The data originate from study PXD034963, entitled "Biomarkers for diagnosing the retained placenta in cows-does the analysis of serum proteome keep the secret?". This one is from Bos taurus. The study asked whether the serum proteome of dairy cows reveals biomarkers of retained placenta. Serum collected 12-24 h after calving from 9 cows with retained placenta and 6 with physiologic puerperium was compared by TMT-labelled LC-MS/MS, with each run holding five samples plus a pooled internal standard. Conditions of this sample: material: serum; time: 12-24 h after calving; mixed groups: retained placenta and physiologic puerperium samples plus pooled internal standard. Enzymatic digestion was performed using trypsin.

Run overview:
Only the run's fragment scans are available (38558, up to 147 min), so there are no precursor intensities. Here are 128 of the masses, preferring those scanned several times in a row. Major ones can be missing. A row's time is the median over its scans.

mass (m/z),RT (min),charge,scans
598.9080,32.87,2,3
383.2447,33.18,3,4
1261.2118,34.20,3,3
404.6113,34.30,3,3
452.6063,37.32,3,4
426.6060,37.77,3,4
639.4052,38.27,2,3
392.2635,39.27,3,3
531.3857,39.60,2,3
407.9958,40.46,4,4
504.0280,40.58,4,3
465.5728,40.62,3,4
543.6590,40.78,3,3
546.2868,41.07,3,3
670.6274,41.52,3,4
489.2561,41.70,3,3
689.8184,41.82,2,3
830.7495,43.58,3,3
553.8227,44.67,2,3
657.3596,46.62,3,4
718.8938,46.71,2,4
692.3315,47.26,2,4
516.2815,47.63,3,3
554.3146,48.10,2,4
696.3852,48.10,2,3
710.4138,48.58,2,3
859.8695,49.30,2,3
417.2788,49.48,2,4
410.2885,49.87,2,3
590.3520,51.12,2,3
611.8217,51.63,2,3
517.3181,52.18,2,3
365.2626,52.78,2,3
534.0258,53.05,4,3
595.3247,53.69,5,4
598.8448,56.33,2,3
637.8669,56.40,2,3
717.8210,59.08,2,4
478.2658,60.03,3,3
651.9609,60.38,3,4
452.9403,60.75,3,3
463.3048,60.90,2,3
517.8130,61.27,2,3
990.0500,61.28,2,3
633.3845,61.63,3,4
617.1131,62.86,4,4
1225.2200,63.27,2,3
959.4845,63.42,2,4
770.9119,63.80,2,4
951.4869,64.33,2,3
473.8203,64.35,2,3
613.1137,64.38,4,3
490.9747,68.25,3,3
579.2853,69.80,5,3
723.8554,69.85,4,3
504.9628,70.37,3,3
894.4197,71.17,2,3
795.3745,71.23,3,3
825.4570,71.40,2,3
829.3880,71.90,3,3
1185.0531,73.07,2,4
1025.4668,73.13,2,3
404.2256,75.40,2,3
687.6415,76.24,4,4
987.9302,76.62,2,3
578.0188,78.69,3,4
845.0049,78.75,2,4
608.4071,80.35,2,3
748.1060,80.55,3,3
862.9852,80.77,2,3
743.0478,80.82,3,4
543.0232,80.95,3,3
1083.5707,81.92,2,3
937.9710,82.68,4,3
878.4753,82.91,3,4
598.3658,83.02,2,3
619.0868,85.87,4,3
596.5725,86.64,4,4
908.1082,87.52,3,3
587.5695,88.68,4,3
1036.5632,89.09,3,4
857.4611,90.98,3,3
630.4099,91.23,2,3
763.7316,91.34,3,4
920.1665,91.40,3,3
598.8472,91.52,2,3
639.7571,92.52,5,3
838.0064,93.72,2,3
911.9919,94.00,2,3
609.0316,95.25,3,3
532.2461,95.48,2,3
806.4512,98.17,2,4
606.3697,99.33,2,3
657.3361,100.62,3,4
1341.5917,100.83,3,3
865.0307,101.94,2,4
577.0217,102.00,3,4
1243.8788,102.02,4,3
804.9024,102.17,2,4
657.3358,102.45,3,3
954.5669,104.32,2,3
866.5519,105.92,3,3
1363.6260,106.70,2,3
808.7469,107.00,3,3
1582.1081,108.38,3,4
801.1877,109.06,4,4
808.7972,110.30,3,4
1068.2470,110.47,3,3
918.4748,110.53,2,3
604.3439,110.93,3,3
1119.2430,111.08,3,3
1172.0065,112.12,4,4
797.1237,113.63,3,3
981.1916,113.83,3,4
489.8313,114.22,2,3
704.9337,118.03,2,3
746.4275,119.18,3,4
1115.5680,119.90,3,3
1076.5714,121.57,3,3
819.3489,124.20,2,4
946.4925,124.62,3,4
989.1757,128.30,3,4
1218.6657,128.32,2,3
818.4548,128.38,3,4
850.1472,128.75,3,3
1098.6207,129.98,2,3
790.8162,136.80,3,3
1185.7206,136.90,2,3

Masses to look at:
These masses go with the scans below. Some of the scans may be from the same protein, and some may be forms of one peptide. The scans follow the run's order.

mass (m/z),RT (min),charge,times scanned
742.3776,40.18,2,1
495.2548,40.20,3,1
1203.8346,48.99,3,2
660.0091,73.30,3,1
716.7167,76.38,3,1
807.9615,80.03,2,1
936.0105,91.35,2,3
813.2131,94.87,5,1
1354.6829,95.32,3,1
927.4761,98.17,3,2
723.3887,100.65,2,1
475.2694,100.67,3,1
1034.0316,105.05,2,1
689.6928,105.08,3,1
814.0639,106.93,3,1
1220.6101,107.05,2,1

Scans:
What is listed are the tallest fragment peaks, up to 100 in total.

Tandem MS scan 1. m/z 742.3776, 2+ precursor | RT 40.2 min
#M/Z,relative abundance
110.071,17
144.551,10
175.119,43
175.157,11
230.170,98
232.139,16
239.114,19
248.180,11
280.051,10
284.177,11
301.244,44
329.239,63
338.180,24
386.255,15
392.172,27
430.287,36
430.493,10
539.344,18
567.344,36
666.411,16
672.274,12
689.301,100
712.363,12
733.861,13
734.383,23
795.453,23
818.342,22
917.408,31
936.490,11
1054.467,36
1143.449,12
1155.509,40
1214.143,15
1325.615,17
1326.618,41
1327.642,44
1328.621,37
Peptide candidates:
  (tmt)-VTHVEPAEC(cam)GR, probability 99%
Peak annotations: 110.071 is Imm-H; 175.119 is y(1); 230.170 is whole tag; 232.139 is y(2); 239.114 is internal-TH; 301.244 is a(1); 329.239 is b(1); 338.180 is internal-THV; 392.172 is y(3); 430.287 is b(2); 539.344 is a(3); 567.344 is b(3); 666.411 is b(4); 672.274 is y(6)-NH3; 689.301 is y(6); 733.861 is precursor-NH3++; 795.453 is b(5); 818.342 is y(7); 917.408 is y(8); 1054.467 is y(9); 1155.509 is y(10)

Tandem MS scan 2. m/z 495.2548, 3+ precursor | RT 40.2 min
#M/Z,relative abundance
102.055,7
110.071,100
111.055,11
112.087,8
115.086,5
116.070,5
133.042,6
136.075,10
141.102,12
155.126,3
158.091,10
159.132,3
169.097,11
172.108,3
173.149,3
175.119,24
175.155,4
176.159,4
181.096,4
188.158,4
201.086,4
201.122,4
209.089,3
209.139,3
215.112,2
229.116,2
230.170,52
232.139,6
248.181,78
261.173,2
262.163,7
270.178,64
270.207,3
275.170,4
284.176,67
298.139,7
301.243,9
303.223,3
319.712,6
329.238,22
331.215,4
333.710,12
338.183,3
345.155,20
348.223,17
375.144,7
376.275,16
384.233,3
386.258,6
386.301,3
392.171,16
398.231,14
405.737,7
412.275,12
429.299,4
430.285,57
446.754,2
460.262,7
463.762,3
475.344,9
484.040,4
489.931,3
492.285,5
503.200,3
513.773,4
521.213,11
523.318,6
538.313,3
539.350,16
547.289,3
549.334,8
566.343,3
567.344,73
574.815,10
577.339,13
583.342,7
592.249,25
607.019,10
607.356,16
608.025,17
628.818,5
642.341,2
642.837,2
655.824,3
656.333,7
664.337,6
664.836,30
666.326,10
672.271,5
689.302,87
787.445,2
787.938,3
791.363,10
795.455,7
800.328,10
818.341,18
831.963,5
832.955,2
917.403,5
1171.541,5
The same neutral mass as scan 1, in a different charge state and at about the same time. Recurring here: that scan's b(2), b(3), b(5), y(1), y(2), y(3), y(6) and y(7).
Peptide candidates:
  (tmt)-VTHVEPAEC(cam)GR, probability 99%
Peak annotations: 102.055 is Imm-E; 110.071 is Imm-H; 112.087 is Imm-R-NH3; 133.042 is Imm-C(cam); 141.102 is internal-PA-CO; 158.091 is y(1)-NH3; 169.097 is internal-PA; 175.119 is y(1); 201.086 is internal-AE; 201.122 is internal-VE-CO; 215.112 is y(2)-NH3; 229.116 is internal-VE; 230.170 is whole tag; 232.139 is y(2); 275.170 is b(3)-H2O++; 284.176 is b(3)++; 298.139 is internal-EPA; 301.243 is a(1); 329.238 is b(1); 333.710 is b(4)++; 338.183 is internal-THV; 345.155 is y(6)++; 375.144 is y(3)-NH3; 392.171 is y(3); 398.231 is b(5)++; 412.275 is b(2)-H2O; 430.285 is b(2); 446.754 is b(6)++; 503.200 is y(4)-H2O; 521.213 is y(4); 539.350 is a(3); 549.334 is b(3)-H2O; 567.344 is b(3); 592.249 is y(5); 672.271 is y(6)-NH3; 689.302 is y(6); 795.455 is b(5); 800.328 is y(7)-H2O; 818.341 is y(7)

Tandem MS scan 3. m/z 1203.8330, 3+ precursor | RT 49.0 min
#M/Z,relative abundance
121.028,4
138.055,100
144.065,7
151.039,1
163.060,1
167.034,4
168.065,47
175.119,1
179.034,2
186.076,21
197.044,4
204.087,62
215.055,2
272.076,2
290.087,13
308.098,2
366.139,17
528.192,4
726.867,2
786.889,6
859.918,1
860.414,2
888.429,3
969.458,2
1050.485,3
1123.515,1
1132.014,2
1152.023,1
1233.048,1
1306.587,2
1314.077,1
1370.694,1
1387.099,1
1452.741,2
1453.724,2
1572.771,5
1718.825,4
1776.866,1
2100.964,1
Peptide candidates: unknown

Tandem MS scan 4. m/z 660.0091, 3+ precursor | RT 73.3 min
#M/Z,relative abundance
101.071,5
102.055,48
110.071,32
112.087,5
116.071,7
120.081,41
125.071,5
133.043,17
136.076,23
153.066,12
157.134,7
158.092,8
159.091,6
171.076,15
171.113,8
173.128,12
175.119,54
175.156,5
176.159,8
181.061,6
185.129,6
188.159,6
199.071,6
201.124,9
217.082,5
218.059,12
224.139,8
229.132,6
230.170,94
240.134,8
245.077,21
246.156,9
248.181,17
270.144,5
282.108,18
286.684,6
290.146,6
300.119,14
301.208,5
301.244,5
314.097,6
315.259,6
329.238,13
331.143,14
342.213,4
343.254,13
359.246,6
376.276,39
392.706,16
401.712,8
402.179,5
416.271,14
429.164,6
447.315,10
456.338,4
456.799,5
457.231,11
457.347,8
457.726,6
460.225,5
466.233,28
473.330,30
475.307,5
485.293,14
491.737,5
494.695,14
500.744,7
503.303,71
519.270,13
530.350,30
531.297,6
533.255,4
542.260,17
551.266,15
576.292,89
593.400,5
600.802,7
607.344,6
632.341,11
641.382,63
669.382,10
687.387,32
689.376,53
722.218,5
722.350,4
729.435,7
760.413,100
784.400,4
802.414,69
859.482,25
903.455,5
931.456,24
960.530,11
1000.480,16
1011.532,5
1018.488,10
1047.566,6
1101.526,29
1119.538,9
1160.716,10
Peptide candidates:
  (tmt)-VSSPSDESTVALGC(cam)LAR, probability 99%
Peak annotations: 102.055 is Imm-E; 112.087 is Imm-R-NH3; 133.043 is Imm-C(cam); 157.134 is internal-AL-CO; 158.092 is y(1)-NH3; 171.113 is internal-VA; 173.128 is internal-TV-CO; 175.119 is y(1); 185.129 is internal-AL; 199.071 is internal-ES-H2O; 201.124 is internal-TV; 217.082 is internal-ES; 218.059 is internal-GC(cam); 229.132 is y(2)-NH3; 230.170 is whole tag; 245.077 is internal-DE; 246.156 is y(2); 282.108 is internal-PSD-H2O; 300.119 is internal-PSD; 301.244 is a(1); 329.238 is b(1); 331.143 is internal-LGC(cam); 342.213 is y(3)-NH3; 402.179 is internal-ALGC(cam); 416.271 is b(2); 429.164 is internal-PSDE; 475.307 is a(3); 485.293 is b(3)-H2O; 503.303 is b(3); 519.270 is y(4); 576.292 is y(5); 669.382 is b(5)-H2O; 687.387 is b(5); 689.376 is y(6); 760.413 is y(7); 784.400 is b(6)-H2O; 802.414 is b(6); 859.482 is y(8); 931.456 is b(7); 960.530 is y(9); 1000.480 is b(8)-H2O; 1018.488 is b(8); 1047.566 is y(10); 1101.526 is b(9)-H2O; 1119.538 is b(9)

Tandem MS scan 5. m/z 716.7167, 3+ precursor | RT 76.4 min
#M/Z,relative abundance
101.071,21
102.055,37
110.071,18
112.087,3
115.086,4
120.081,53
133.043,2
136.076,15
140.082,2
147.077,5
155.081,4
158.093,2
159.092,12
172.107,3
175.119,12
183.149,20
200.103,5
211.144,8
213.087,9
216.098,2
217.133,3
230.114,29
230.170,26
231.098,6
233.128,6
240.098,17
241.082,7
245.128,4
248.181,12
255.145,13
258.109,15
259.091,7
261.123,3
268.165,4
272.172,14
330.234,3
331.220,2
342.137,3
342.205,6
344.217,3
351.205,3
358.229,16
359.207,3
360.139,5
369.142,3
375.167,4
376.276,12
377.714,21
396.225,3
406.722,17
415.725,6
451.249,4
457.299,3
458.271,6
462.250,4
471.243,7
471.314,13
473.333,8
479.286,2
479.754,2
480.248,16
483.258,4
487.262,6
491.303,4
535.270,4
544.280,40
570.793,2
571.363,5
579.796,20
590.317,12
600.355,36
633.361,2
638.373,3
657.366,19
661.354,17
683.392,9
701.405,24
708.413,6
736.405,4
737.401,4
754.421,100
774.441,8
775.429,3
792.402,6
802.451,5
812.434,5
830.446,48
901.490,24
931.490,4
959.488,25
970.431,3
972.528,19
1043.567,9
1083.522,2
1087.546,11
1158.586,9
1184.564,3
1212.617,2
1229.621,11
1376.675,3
Peptide candidates: not identified

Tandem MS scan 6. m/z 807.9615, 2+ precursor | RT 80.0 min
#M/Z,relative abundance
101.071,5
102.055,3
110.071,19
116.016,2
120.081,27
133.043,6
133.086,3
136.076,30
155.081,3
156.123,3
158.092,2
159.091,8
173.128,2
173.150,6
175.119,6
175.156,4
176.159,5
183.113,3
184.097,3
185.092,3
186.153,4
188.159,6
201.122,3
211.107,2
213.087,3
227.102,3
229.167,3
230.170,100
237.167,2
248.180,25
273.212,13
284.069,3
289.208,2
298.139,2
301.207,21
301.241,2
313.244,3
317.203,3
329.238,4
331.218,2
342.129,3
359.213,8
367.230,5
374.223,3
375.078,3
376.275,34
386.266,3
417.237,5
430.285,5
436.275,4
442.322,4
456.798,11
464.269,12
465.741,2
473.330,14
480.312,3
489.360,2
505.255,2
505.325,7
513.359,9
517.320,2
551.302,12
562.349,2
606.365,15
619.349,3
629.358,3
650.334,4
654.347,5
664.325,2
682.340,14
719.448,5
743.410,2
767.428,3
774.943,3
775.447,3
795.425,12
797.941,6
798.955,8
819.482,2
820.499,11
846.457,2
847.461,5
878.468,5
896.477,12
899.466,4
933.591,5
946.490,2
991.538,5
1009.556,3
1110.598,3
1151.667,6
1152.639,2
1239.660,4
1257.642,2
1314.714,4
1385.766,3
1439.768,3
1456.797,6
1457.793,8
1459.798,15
Peptide candidates:
  (tmt)-AYSMLTITEK(tmt), probability 99%
Peak annotations: 102.055 is Imm-E; 136.076 is Imm-Y; 230.170 is whole tag; 273.212 is a(1); 301.207 is b(1); 376.275 is y(1); 436.275 is a(2); 464.269 is b(2); 505.325 is y(2); 551.302 is b(3); 606.365 is y(3); 654.347 is a(4); 664.325 is b(4)-H2O; 682.340 is b(4); 719.448 is y(4); 767.428 is a(5); 795.425 is b(5); 798.955 is precursor-H2O++; 820.499 is y(5); 878.468 is b(6)-H2O; 896.477 is b(6); 933.591 is y(6); 991.538 is b(7)-H2O; 1009.556 is b(7); 1110.598 is b(8); 1151.667 is y(8); 1239.660 is b(9); 1314.714 is y(9)

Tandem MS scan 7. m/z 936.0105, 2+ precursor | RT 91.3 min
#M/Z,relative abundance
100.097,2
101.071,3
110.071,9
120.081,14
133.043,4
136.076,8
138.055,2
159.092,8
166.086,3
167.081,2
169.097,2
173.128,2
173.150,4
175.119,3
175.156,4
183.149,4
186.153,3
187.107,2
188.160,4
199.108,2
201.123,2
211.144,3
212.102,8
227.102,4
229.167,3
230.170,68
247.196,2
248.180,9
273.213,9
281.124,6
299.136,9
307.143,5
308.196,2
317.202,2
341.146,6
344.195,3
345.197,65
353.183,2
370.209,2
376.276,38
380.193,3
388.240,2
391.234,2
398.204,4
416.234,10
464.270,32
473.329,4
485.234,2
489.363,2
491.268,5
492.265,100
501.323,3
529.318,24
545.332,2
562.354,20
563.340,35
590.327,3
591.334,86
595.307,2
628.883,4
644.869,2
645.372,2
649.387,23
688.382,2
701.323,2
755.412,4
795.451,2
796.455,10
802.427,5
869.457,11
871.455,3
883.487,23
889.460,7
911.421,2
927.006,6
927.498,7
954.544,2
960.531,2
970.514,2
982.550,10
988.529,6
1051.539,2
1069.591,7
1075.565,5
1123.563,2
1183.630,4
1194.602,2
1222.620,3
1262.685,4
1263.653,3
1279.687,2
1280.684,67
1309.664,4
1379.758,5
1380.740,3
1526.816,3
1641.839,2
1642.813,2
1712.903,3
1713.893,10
Peptide candidates:
  (tmt)-DFVPNSVSFSWK(tmt), probability 99%
Peak annotations: 120.081 is Imm-F; 159.092 is Imm-W; 169.097 is internal-SV-H2O; 187.107 is internal-SV; 212.102 is internal-PN; 230.170 is whole tag; 281.124 is internal-PNS-H2O; 299.136 is internal-PNS; 317.202 is a(1); 344.195 is internal-FVP; 345.197 is b(1); 376.276 is y(1); 398.204 is internal-VPNS; 464.270 is a(2); 485.234 is internal-PNSVS; 492.265 is b(2); 545.332 is y(2)-NH3; 562.354 is y(2); 563.340 is a(3); 591.334 is b(3); 649.387 is y(3); 688.382 is b(4); 796.455 is y(4); 802.427 is b(5); 871.455 is b(6)-H2O; 883.487 is y(5); 889.460 is b(6); 927.006 is precursor-H2O++; 927.498 is precursor-NH3++; 960.531 is a(7); 970.514 is b(7)-H2O; 982.550 is y(6); 988.529 is b(7); 1069.591 is y(7); 1075.565 is b(8); 1183.630 is y(8); 1222.620 is b(9); 1263.653 is y(9)-NH3; 1280.684 is y(9); 1309.664 is b(10); 1379.758 is y(10); 1526.816 is y(11)

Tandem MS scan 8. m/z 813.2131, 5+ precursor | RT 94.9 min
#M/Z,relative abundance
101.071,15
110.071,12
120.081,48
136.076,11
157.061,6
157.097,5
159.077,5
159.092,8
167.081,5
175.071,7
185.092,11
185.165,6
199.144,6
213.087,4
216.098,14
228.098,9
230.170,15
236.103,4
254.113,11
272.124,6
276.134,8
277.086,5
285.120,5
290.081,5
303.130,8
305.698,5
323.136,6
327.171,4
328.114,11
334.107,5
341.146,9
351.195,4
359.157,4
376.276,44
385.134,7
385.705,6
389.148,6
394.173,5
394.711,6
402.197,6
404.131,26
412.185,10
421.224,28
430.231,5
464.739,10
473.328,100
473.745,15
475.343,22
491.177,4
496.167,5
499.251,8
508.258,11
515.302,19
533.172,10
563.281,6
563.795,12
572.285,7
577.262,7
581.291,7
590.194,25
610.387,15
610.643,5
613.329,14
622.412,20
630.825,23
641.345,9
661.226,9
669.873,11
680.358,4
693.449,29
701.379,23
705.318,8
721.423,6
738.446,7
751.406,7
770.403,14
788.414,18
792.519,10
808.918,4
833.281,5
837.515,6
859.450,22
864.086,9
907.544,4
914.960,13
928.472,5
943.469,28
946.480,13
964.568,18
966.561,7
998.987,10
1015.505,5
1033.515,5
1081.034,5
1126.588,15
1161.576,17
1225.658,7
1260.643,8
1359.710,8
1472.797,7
Peptide candidates:
  (tmt)-DGLWSASSQVVLPSSSAFQGPDDYLVC(cam)EVQHPK(tmt), probability 99%
Peak annotations: 101.071 is Imm-Q; 110.071 is Imm-H; 120.081 is Imm-F; 136.076 is Imm-Y; 157.061 is internal-SS-H2O; 157.097 is internal-PS-CO; 159.077 is internal-SA; 159.092 is Imm-W; 167.081 is internal-PS-H2O; 175.071 is internal-SS; 185.092 is internal-PS; 199.144 is internal-VV; 213.087 is internal-PD; 216.098 is internal-SQ; 230.170 is whole tag; 254.113 is internal-PSS-H2O; 272.124 is internal-PSS; 276.134 is internal-FQ; 285.120 is internal-SSQ-H2O; 290.081 is internal-C(cam)E; 303.130 is internal-SSQ; 305.698 is y(3)++; 328.114 is internal-PDD; 359.157 is internal-PSSS; 376.276 is y(1); 385.134 is internal-GPDD; 389.148 is internal-VC(cam)E; 402.197 is internal-SSQV; 473.328 is y(2); 491.177 is internal-PDDY; 515.302 is b(3); 563.795 is y(7)++; 577.262 is internal-PSSSAF; 610.387 is y(3); 613.329 is y(8)++; 669.873 is y(9)++; 701.379 is b(4); 721.423 is y(4)-NH3; 738.446 is y(4); 751.406 is y(10)++; 770.403 is b(5)-H2O; 788.414 is b(5); 808.918 is y(11)++; 837.515 is y(5); 859.450 is b(6); 864.086 is y(21)+++; 914.960 is y(13)++; 928.472 is b(7)-H2O; 943.469 is y(14)++; 946.480 is b(7); 966.561 is y(6); 998.987 is y(15)-NH3++; 1015.505 is b(8)-H2O; 1033.515 is b(8); 1081.034 is y(16)++; 1126.588 is y(7); 1161.576 is b(9); 1225.658 is y(8); 1260.643 is b(10); 1359.710 is b(11); 1472.797 is b(12)

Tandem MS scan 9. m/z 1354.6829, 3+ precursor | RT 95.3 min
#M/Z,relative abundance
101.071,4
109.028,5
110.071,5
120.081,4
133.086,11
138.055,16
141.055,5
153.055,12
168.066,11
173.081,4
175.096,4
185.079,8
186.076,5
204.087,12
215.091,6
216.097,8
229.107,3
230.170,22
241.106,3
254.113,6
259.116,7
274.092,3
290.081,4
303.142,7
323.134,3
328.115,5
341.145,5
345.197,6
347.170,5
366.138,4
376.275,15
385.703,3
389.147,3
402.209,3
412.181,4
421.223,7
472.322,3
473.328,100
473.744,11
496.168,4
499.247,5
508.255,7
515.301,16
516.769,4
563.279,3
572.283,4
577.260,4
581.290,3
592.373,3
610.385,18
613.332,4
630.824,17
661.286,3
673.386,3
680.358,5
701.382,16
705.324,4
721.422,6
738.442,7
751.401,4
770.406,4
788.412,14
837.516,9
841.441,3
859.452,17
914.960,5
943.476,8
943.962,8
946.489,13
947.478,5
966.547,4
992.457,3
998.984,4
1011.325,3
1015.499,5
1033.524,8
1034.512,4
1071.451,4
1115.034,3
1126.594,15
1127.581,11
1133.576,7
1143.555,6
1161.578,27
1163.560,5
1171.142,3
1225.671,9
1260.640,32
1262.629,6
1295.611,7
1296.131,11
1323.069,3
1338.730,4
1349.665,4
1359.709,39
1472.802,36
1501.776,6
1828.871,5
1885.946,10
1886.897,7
Same neutral mass as scan 8, in a different charge state and at about the same time. Shared peaks include that scan's y(5), y(6), y(7), y(8), y(8)++, y(10)++, y(13)++ and y(14)++.
Peptide candidates:
  (tmt)-DGLWSASSQVVLPSSSAFQGPDDYLVC(cam)EVQHPK(tmt), probability 99%
Peak annotations: 101.071 is Imm-Q; 110.071 is Imm-H; 120.081 is Imm-F; 216.097 is internal-SQ; 230.170 is whole tag; 290.081 is internal-C(cam)E; 328.115 is internal-PDD; 345.197 is b(1); 347.170 is internal-AFQ; 376.275 is y(1); 389.147 is internal-VC(cam)E; 473.328 is y(2); 515.301 is b(3); 577.260 is internal-PSSSAF; 592.373 is y(3)-H2O; 610.385 is y(3); 613.332 is y(8)++; 673.386 is a(4); 701.382 is b(4); 721.422 is y(4)-NH3; 738.442 is y(4); 751.401 is y(10)++; 770.406 is b(5)-H2O; 788.412 is b(5); 837.516 is y(5); 841.441 is b(6)-H2O; 859.452 is b(6); 914.960 is y(13)++; 943.476 is y(14)++; 946.489 is b(7); 966.547 is y(6); 998.984 is y(15)-NH3++; 1015.499 is b(8)-H2O; 1033.524 is b(8); 1126.594 is y(7); 1133.576 is a(9); 1143.555 is b(9)-H2O; 1161.578 is b(9); 1225.671 is y(8); 1260.640 is b(10); 1295.611 is y(21)++; 1338.730 is y(9); 1359.709 is b(11); 1472.802 is b(12); 1501.776 is y(10); 1885.946 is y(14)

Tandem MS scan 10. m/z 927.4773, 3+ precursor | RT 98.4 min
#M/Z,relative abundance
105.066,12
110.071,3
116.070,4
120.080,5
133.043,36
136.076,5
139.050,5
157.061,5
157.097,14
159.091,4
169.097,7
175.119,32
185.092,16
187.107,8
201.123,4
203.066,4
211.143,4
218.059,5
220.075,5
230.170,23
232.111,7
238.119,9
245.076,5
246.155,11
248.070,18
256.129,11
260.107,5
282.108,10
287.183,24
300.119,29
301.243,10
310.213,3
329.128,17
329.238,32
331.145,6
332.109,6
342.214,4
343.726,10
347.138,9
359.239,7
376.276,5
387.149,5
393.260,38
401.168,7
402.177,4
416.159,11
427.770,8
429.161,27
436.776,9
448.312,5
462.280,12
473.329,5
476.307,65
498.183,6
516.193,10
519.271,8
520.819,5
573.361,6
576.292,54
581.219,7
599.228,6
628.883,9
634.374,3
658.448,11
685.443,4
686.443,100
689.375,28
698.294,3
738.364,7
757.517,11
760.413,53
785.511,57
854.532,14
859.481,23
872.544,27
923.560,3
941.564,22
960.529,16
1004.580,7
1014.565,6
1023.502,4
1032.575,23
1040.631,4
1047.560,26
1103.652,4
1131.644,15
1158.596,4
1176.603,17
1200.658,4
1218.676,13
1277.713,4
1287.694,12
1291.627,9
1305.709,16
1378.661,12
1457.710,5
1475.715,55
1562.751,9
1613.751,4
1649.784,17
Compared with scan 4, the neutral mass is about 802.40 Da heavier. Recurring here: scan 4's y(2), y(4), y(5), y(6), y(7), y(8), y(9) and y(10). Shifted by that mass: scan 4's b(2) to 1218.676 (b(9) here), b(3) to 1305.709 (b(10) here).
Peptide candidates:
  (tmt)-VFPLVSC(cam)VSSPSDESTVALGC(cam)LAR, probability 99%
Peak annotations: 120.080 is Imm-F; 133.043 is Imm-C(cam); 157.097 is internal-SP-CO; 169.097 is internal-VS-H2O; 175.119 is y(1); 185.092 is internal-SP; 187.107 is internal-VS; 201.123 is internal-TV; 203.066 is internal-SD; 211.143 is internal-PL; 218.059 is internal-GC(cam); 220.075 is internal-SC(cam)-CO; 230.170 is whole tag; 232.111 is internal-C(cam)V-CO; 245.076 is internal-DE; 246.155 is y(2); 248.070 is internal-SC(cam); 260.107 is internal-C(cam)V; 282.108 is internal-PSD-H2O; 300.119 is internal-PSD; 301.243 is a(1); 310.213 is internal-PLV; 329.128 is internal-VSC(cam)-H2O; 329.238 is b(1); 331.145 is internal-LGC(cam); 332.109 is internal-SDE; 342.214 is y(3)-NH3; 347.138 is internal-VSC(cam); 359.239 is y(3); 387.149 is internal-SPSD; 402.177 is internal-ALGC(cam); 429.161 is internal-PSDE; 448.312 is a(2); 476.307 is b(2); 516.193 is internal-PSDES; 519.271 is y(4); 573.361 is b(3); 576.292 is y(5); 658.448 is a(4); 686.443 is b(4); 689.375 is y(6); 738.364 is y(14)++; 757.517 is a(5); 760.413 is y(7); 785.511 is b(5); 854.532 is b(6)-H2O; 859.481 is y(8); 872.544 is b(6); 960.529 is y(9); 1004.580 is a(7); 1014.565 is b(7)-H2O; 1032.575 is b(7); 1047.560 is y(10); 1103.652 is a(8); 1131.644 is b(8); 1158.596 is y(11)-H2O; 1176.603 is y(11); 1200.658 is b(9)-H2O; 1218.676 is b(9); 1277.713 is a(10); 1287.694 is b(10)-H2O; 1291.627 is y(12); 1305.709 is b(10); 1378.661 is y(13); 1457.710 is y(14)-H2O; 1475.715 is y(14); 1562.751 is y(15); 1649.784 is y(16)

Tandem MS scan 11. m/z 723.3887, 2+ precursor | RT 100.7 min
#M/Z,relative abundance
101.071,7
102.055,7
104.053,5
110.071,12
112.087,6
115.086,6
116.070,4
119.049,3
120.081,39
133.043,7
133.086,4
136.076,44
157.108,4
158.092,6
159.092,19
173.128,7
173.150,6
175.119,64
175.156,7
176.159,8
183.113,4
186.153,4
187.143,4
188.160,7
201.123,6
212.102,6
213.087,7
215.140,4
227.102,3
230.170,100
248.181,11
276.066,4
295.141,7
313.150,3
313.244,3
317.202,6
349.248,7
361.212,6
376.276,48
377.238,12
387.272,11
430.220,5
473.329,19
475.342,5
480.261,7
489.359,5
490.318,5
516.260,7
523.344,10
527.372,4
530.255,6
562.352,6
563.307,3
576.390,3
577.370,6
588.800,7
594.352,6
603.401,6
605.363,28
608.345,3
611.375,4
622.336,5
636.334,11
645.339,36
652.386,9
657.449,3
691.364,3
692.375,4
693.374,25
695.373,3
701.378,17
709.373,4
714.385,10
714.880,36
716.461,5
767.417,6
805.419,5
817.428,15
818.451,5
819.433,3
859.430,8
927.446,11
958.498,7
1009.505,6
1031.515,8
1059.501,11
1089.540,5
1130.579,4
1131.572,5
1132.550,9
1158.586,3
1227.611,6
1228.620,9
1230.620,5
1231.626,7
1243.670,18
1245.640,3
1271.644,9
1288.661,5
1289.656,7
Peptide candidates: no confident match

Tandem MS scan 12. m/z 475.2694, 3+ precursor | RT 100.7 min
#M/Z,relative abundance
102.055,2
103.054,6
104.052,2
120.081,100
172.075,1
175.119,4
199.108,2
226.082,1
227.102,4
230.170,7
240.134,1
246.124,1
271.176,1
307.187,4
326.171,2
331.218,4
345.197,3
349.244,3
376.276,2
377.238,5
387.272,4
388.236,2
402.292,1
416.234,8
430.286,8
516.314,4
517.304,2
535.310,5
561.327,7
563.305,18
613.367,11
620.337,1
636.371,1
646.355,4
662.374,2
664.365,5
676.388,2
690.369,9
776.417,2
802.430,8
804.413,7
Peptide candidates:
  (tmt)-FWTFPEVLR, probability 99%
Peak annotations: 102.055 is Imm-E; 120.081 is Imm-F; 175.119 is y(1); 199.108 is internal-PE-CO; 227.102 is internal-PE; 230.170 is whole tag; 271.176 is y(2)-NH3; 307.187 is y(5)++; 326.171 is internal-PEV; 349.244 is a(1); 377.238 is b(1); 387.272 is y(3); 516.314 is y(4); 613.367 is y(5); 636.371 is a(3); 646.355 is b(3)-H2O; 664.365 is b(3)

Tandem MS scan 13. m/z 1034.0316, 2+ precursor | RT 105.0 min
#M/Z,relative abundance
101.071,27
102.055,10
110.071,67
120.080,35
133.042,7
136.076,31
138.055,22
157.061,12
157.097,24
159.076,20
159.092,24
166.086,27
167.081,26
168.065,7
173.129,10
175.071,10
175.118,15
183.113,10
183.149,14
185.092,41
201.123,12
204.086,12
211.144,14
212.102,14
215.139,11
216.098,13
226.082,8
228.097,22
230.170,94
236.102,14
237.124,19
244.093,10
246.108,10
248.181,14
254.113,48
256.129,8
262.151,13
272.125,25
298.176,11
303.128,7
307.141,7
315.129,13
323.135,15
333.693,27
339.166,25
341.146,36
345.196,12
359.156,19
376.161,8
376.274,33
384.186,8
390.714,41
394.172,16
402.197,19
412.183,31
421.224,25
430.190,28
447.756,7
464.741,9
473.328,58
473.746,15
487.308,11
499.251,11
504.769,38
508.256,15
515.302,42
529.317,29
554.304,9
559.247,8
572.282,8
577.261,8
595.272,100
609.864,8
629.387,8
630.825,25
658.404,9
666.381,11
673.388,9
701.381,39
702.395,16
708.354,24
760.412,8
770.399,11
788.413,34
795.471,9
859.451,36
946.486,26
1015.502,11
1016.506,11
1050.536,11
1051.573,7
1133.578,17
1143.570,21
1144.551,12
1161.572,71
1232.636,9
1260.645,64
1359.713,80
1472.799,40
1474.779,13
Compared with scan 9, the neutral mass is about 1994.98 Da lighter. The peaks in common include that scan's b(4), b(5), b(6), b(7), b(9), b(10), b(11) and b(12).
Peptide candidates:
  (tmt)-DGLWSASSQVVLPSSSAF, probability 99%
Peak annotations: 101.071 is Imm-Q; 120.080 is Imm-F; 159.092 is Imm-W; 166.086 is y(1); 228.097 is internal-SAS-H2O; 230.170 is whole tag; 237.124 is y(2); 246.108 is internal-SAS; 254.113 is internal-PSS-H2O; 272.125 is internal-PSS; 298.176 is internal-LPS; 303.128 is internal-SSQ; 345.196 is b(1); 359.156 is internal-PSSS; 402.197 is internal-SSQV; 430.190 is internal-PSSSA; 487.308 is a(3); 515.302 is b(3); 577.261 is y(6)-H2O; 595.272 is y(6); 673.388 is a(4); 701.381 is b(4); 708.354 is y(7); 770.399 is b(5)-H2O; 788.413 is b(5); 859.451 is b(6); 946.486 is b(7); 1015.502 is b(8)-H2O; 1016.506 is b(8)-H2O isotope; 1133.578 is a(9); 1143.570 is b(9)-H2O; 1144.551 is b(9)-NH3; 1161.572 is b(9); 1260.645 is b(10); 1359.713 is b(11); 1472.799 is b(12)

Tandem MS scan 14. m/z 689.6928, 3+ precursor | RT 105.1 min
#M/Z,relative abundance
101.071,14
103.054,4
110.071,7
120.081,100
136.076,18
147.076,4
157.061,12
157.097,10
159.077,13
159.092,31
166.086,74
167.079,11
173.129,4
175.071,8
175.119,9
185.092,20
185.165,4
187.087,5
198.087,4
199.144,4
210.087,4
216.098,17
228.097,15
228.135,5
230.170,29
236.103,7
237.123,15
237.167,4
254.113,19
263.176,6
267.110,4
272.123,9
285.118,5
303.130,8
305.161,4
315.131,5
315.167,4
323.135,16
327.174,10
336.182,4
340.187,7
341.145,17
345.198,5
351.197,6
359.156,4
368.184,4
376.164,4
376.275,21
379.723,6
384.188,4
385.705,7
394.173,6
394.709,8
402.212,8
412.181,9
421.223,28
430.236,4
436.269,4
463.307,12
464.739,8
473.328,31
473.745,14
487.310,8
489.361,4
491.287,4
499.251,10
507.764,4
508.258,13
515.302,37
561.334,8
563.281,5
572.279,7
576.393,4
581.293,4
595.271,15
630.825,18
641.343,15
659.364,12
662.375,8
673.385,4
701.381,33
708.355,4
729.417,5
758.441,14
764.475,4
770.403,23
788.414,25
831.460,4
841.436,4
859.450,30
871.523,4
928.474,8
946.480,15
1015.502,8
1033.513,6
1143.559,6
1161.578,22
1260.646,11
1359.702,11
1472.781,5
Same neutral mass as scan 13, at another charge and at about the same time. Recurring here: scan 13's b(9), b(10), b(11), b(12), y(1), y(2), y(6) and y(7).
Peptide candidates:
  (tmt)-DGLWSASSQVVLPSSSAF, probability 99%
Peak annotations: 101.071 is Imm-Q; 120.081 is Imm-F; 147.076 is internal-SS-CO; 157.061 is internal-SS-H2O; 157.097 is internal-PS-CO; 159.077 is internal-SA; 159.092 is Imm-W; 166.086 is y(1); 175.071 is internal-SS; 185.092 is internal-PS; 198.087 is internal-SQ-H2O; 199.144 is internal-VV; 216.098 is internal-SQ; 228.135 is internal-QV; 230.170 is whole tag; 237.123 is y(2); 254.113 is internal-PSS-H2O; 272.123 is internal-PSS; 285.118 is internal-SSQ-H2O; 303.130 is internal-SSQ; 315.167 is internal-SQV; 345.198 is b(1); 359.156 is internal-PSSS; 487.310 is a(3); 515.302 is b(3); 595.271 is y(6); 673.385 is a(4); 701.381 is b(4); 708.355 is y(7); 770.403 is b(5)-H2O; 788.414 is b(5); 831.460 is a(6); 841.436 is b(6)-H2O; 859.450 is b(6); 928.474 is b(7)-H2O; 946.480 is b(7); 1015.502 is b(8)-H2O; 1033.513 is b(8); 1143.559 is b(9)-H2O; 1161.578 is b(9); 1260.646 is b(10); 1359.702 is b(11); 1472.781 is b(12)

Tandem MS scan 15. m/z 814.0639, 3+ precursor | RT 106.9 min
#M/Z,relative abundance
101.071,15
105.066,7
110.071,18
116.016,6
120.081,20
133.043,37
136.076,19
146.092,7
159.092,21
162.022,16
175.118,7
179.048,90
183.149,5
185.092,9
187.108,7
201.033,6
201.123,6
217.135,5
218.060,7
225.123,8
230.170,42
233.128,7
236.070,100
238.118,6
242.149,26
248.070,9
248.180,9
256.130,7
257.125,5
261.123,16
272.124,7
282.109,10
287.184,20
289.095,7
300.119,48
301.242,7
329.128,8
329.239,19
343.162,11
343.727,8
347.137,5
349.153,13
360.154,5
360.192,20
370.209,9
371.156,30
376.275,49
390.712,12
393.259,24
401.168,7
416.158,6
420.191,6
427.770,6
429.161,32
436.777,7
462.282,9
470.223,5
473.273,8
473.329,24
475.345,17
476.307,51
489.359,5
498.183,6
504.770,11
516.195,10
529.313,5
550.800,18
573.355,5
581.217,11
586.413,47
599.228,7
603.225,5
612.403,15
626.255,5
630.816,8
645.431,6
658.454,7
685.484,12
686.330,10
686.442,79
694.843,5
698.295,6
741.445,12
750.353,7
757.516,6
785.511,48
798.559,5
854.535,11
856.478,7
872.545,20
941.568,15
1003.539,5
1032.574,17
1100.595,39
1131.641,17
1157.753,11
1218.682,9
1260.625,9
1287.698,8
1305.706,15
Against scan 10, the neutral mass is about 340.24 Da lighter. Recurring here: scan 10's b(3), b(4), b(5), b(6), b(7), b(8), b(9) and b(10).
Peptide candidates:
  (tmt)-VFPLVSC(cam)VSSPSDESTVALGC(cam), probability 90%
Peak annotations: 120.081 is Imm-F; 133.043 is Imm-C(cam); 179.048 is y(1); 218.060 is y(2)-H2O; 230.170 is whole tag; 236.070 is y(2); 242.149 is internal-ALG; 272.124 is internal-SSP; 282.109 is internal-PSD-H2O; 300.119 is internal-PSD; 301.242 is a(1); 329.128 is internal-VSC(cam)-H2O; 329.239 is b(1); 347.137 is internal-VSC(cam); 349.153 is y(3); 420.191 is y(4); 429.161 is internal-PSDE; 476.307 is b(2); 516.195 is internal-PSDES; 573.355 is b(3); 686.442 is b(4); 757.516 is a(5); 785.511 is b(5); 854.535 is b(6)-H2O; 872.545 is b(6); 1032.574 is b(7); 1131.641 is b(8); 1218.682 is b(9); 1287.698 is b(10)-H2O; 1305.706 is b(10)

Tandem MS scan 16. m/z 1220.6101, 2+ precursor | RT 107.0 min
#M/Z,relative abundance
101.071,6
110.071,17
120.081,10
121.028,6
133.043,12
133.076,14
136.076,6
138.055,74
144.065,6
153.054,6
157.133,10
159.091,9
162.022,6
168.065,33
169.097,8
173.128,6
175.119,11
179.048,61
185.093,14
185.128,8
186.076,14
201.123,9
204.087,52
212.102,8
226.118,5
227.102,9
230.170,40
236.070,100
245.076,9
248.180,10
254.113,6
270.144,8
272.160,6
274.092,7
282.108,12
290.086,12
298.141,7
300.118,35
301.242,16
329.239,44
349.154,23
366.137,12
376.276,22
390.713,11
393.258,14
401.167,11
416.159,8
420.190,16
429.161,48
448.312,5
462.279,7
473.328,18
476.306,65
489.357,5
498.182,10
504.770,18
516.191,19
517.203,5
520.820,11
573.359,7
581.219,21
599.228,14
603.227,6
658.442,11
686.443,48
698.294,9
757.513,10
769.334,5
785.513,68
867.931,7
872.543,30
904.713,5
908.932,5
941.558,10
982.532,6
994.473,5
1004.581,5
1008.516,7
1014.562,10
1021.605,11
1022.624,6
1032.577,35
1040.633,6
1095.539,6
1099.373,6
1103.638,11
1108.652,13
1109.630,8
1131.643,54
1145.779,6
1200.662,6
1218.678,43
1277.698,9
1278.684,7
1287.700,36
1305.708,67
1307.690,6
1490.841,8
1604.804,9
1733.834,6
Same neutral mass as scan 15, in a different charge state and at about the same time. The peaks in common include scan 15's b(7), b(8), b(9), b(10), y(1), y(2), y(3) and y(4).
Peptide candidates:
  (tmt)-VFPLVSC(cam)VSSPSDESTVALGC(cam), probability 90%
Peak annotations: 120.081 is Imm-F; 133.043 is Imm-C(cam); 157.133 is internal-AL-CO; 173.128 is internal-TV-CO; 179.048 is y(1); 185.093 is internal-SP; 185.128 is internal-AL; 201.123 is internal-TV; 230.170 is whole tag; 236.070 is y(2); 245.076 is internal-DE; 272.160 is internal-TVA; 282.108 is internal-PSD-H2O; 300.118 is internal-PSD; 301.242 is a(1); 329.239 is b(1); 349.154 is y(3); 420.190 is y(4); 429.161 is internal-PSDE; 448.312 is a(2); 476.306 is b(2); 516.191 is internal-PSDES; 573.359 is b(3); 686.443 is b(4); 757.513 is a(5); 785.513 is b(5); 872.543 is b(6); 1004.581 is a(7); 1014.562 is b(7)-H2O; 1032.577 is b(7); 1131.643 is b(8); 1200.662 is b(9)-H2O; 1218.678 is b(9); 1287.700 is b(10)-H2O; 1305.708 is b(10); 1604.804 is b(13)

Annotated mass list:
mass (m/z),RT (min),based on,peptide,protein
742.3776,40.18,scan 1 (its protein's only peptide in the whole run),(tmt)-VTHVEPAEC(cam)GR,PROZ (rests on one peptide)
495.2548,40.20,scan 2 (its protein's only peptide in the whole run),(tmt)-VTHVEPAEC(cam)GR,PROZ (rests on one peptide)
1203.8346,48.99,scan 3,no label,-
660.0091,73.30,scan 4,(tmt)-VSSPSDESTVALGC(cam)LAR,Ig mu chain C region (A0A3Q1M032)
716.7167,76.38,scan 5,no label,-
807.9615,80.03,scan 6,(tmt)-AYSMLTITEK(tmt),a variant or close relative of Ig mu chain C region (A0A3Q1M032)
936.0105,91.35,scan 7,(tmt)-DFVPNSVSFSWK(tmt),Ig mu chain C region (A0A3Q1M032)
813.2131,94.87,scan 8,(tmt)-DGLWSASSQVVLPSSSAFQGPDDYLVC(cam)EVQHPK(tmt),Ig mu chain C region (A0A3Q1M032)
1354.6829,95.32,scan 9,(tmt)-DGLWSASSQVVLPSSSAFQGPDDYLVC(cam)EVQHPK(tmt),Ig mu chain C region (A0A3Q1M032)
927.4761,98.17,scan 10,(tmt)-VFPLVSC(cam)VSSPSDESTVALGC(cam)LAR,Ig mu chain C region (A0A3Q1M032)
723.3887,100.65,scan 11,no label,-
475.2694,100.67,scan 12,(tmt)-FWTFPEVLR,Ig mu chain C region (A0A3Q1M032)
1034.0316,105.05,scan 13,(tmt)-DGLWSASSQVVLPSSSAF,Ig mu chain C region (A0A3Q1M032)
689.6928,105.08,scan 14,(tmt)-DGLWSASSQVVLPSSSAF,Ig mu chain C region (A0A3Q1M032)
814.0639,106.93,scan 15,(tmt)-VFPLVSC(cam)VSSPSDESTVALGC(cam),Ig mu chain C region (A0A3Q1M032)
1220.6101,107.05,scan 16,(tmt)-VFPLVSC(cam)VSSPSDESTVALGC(cam),Ig mu chain C region (A0A3Q1M032)

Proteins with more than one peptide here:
- Scans 4, 6, 7, 8, 9, 10, 12, 13, 14, 15 and 16: 8 peptides of Ig mu chain C region (A0A3Q1M032) or of its close relatives.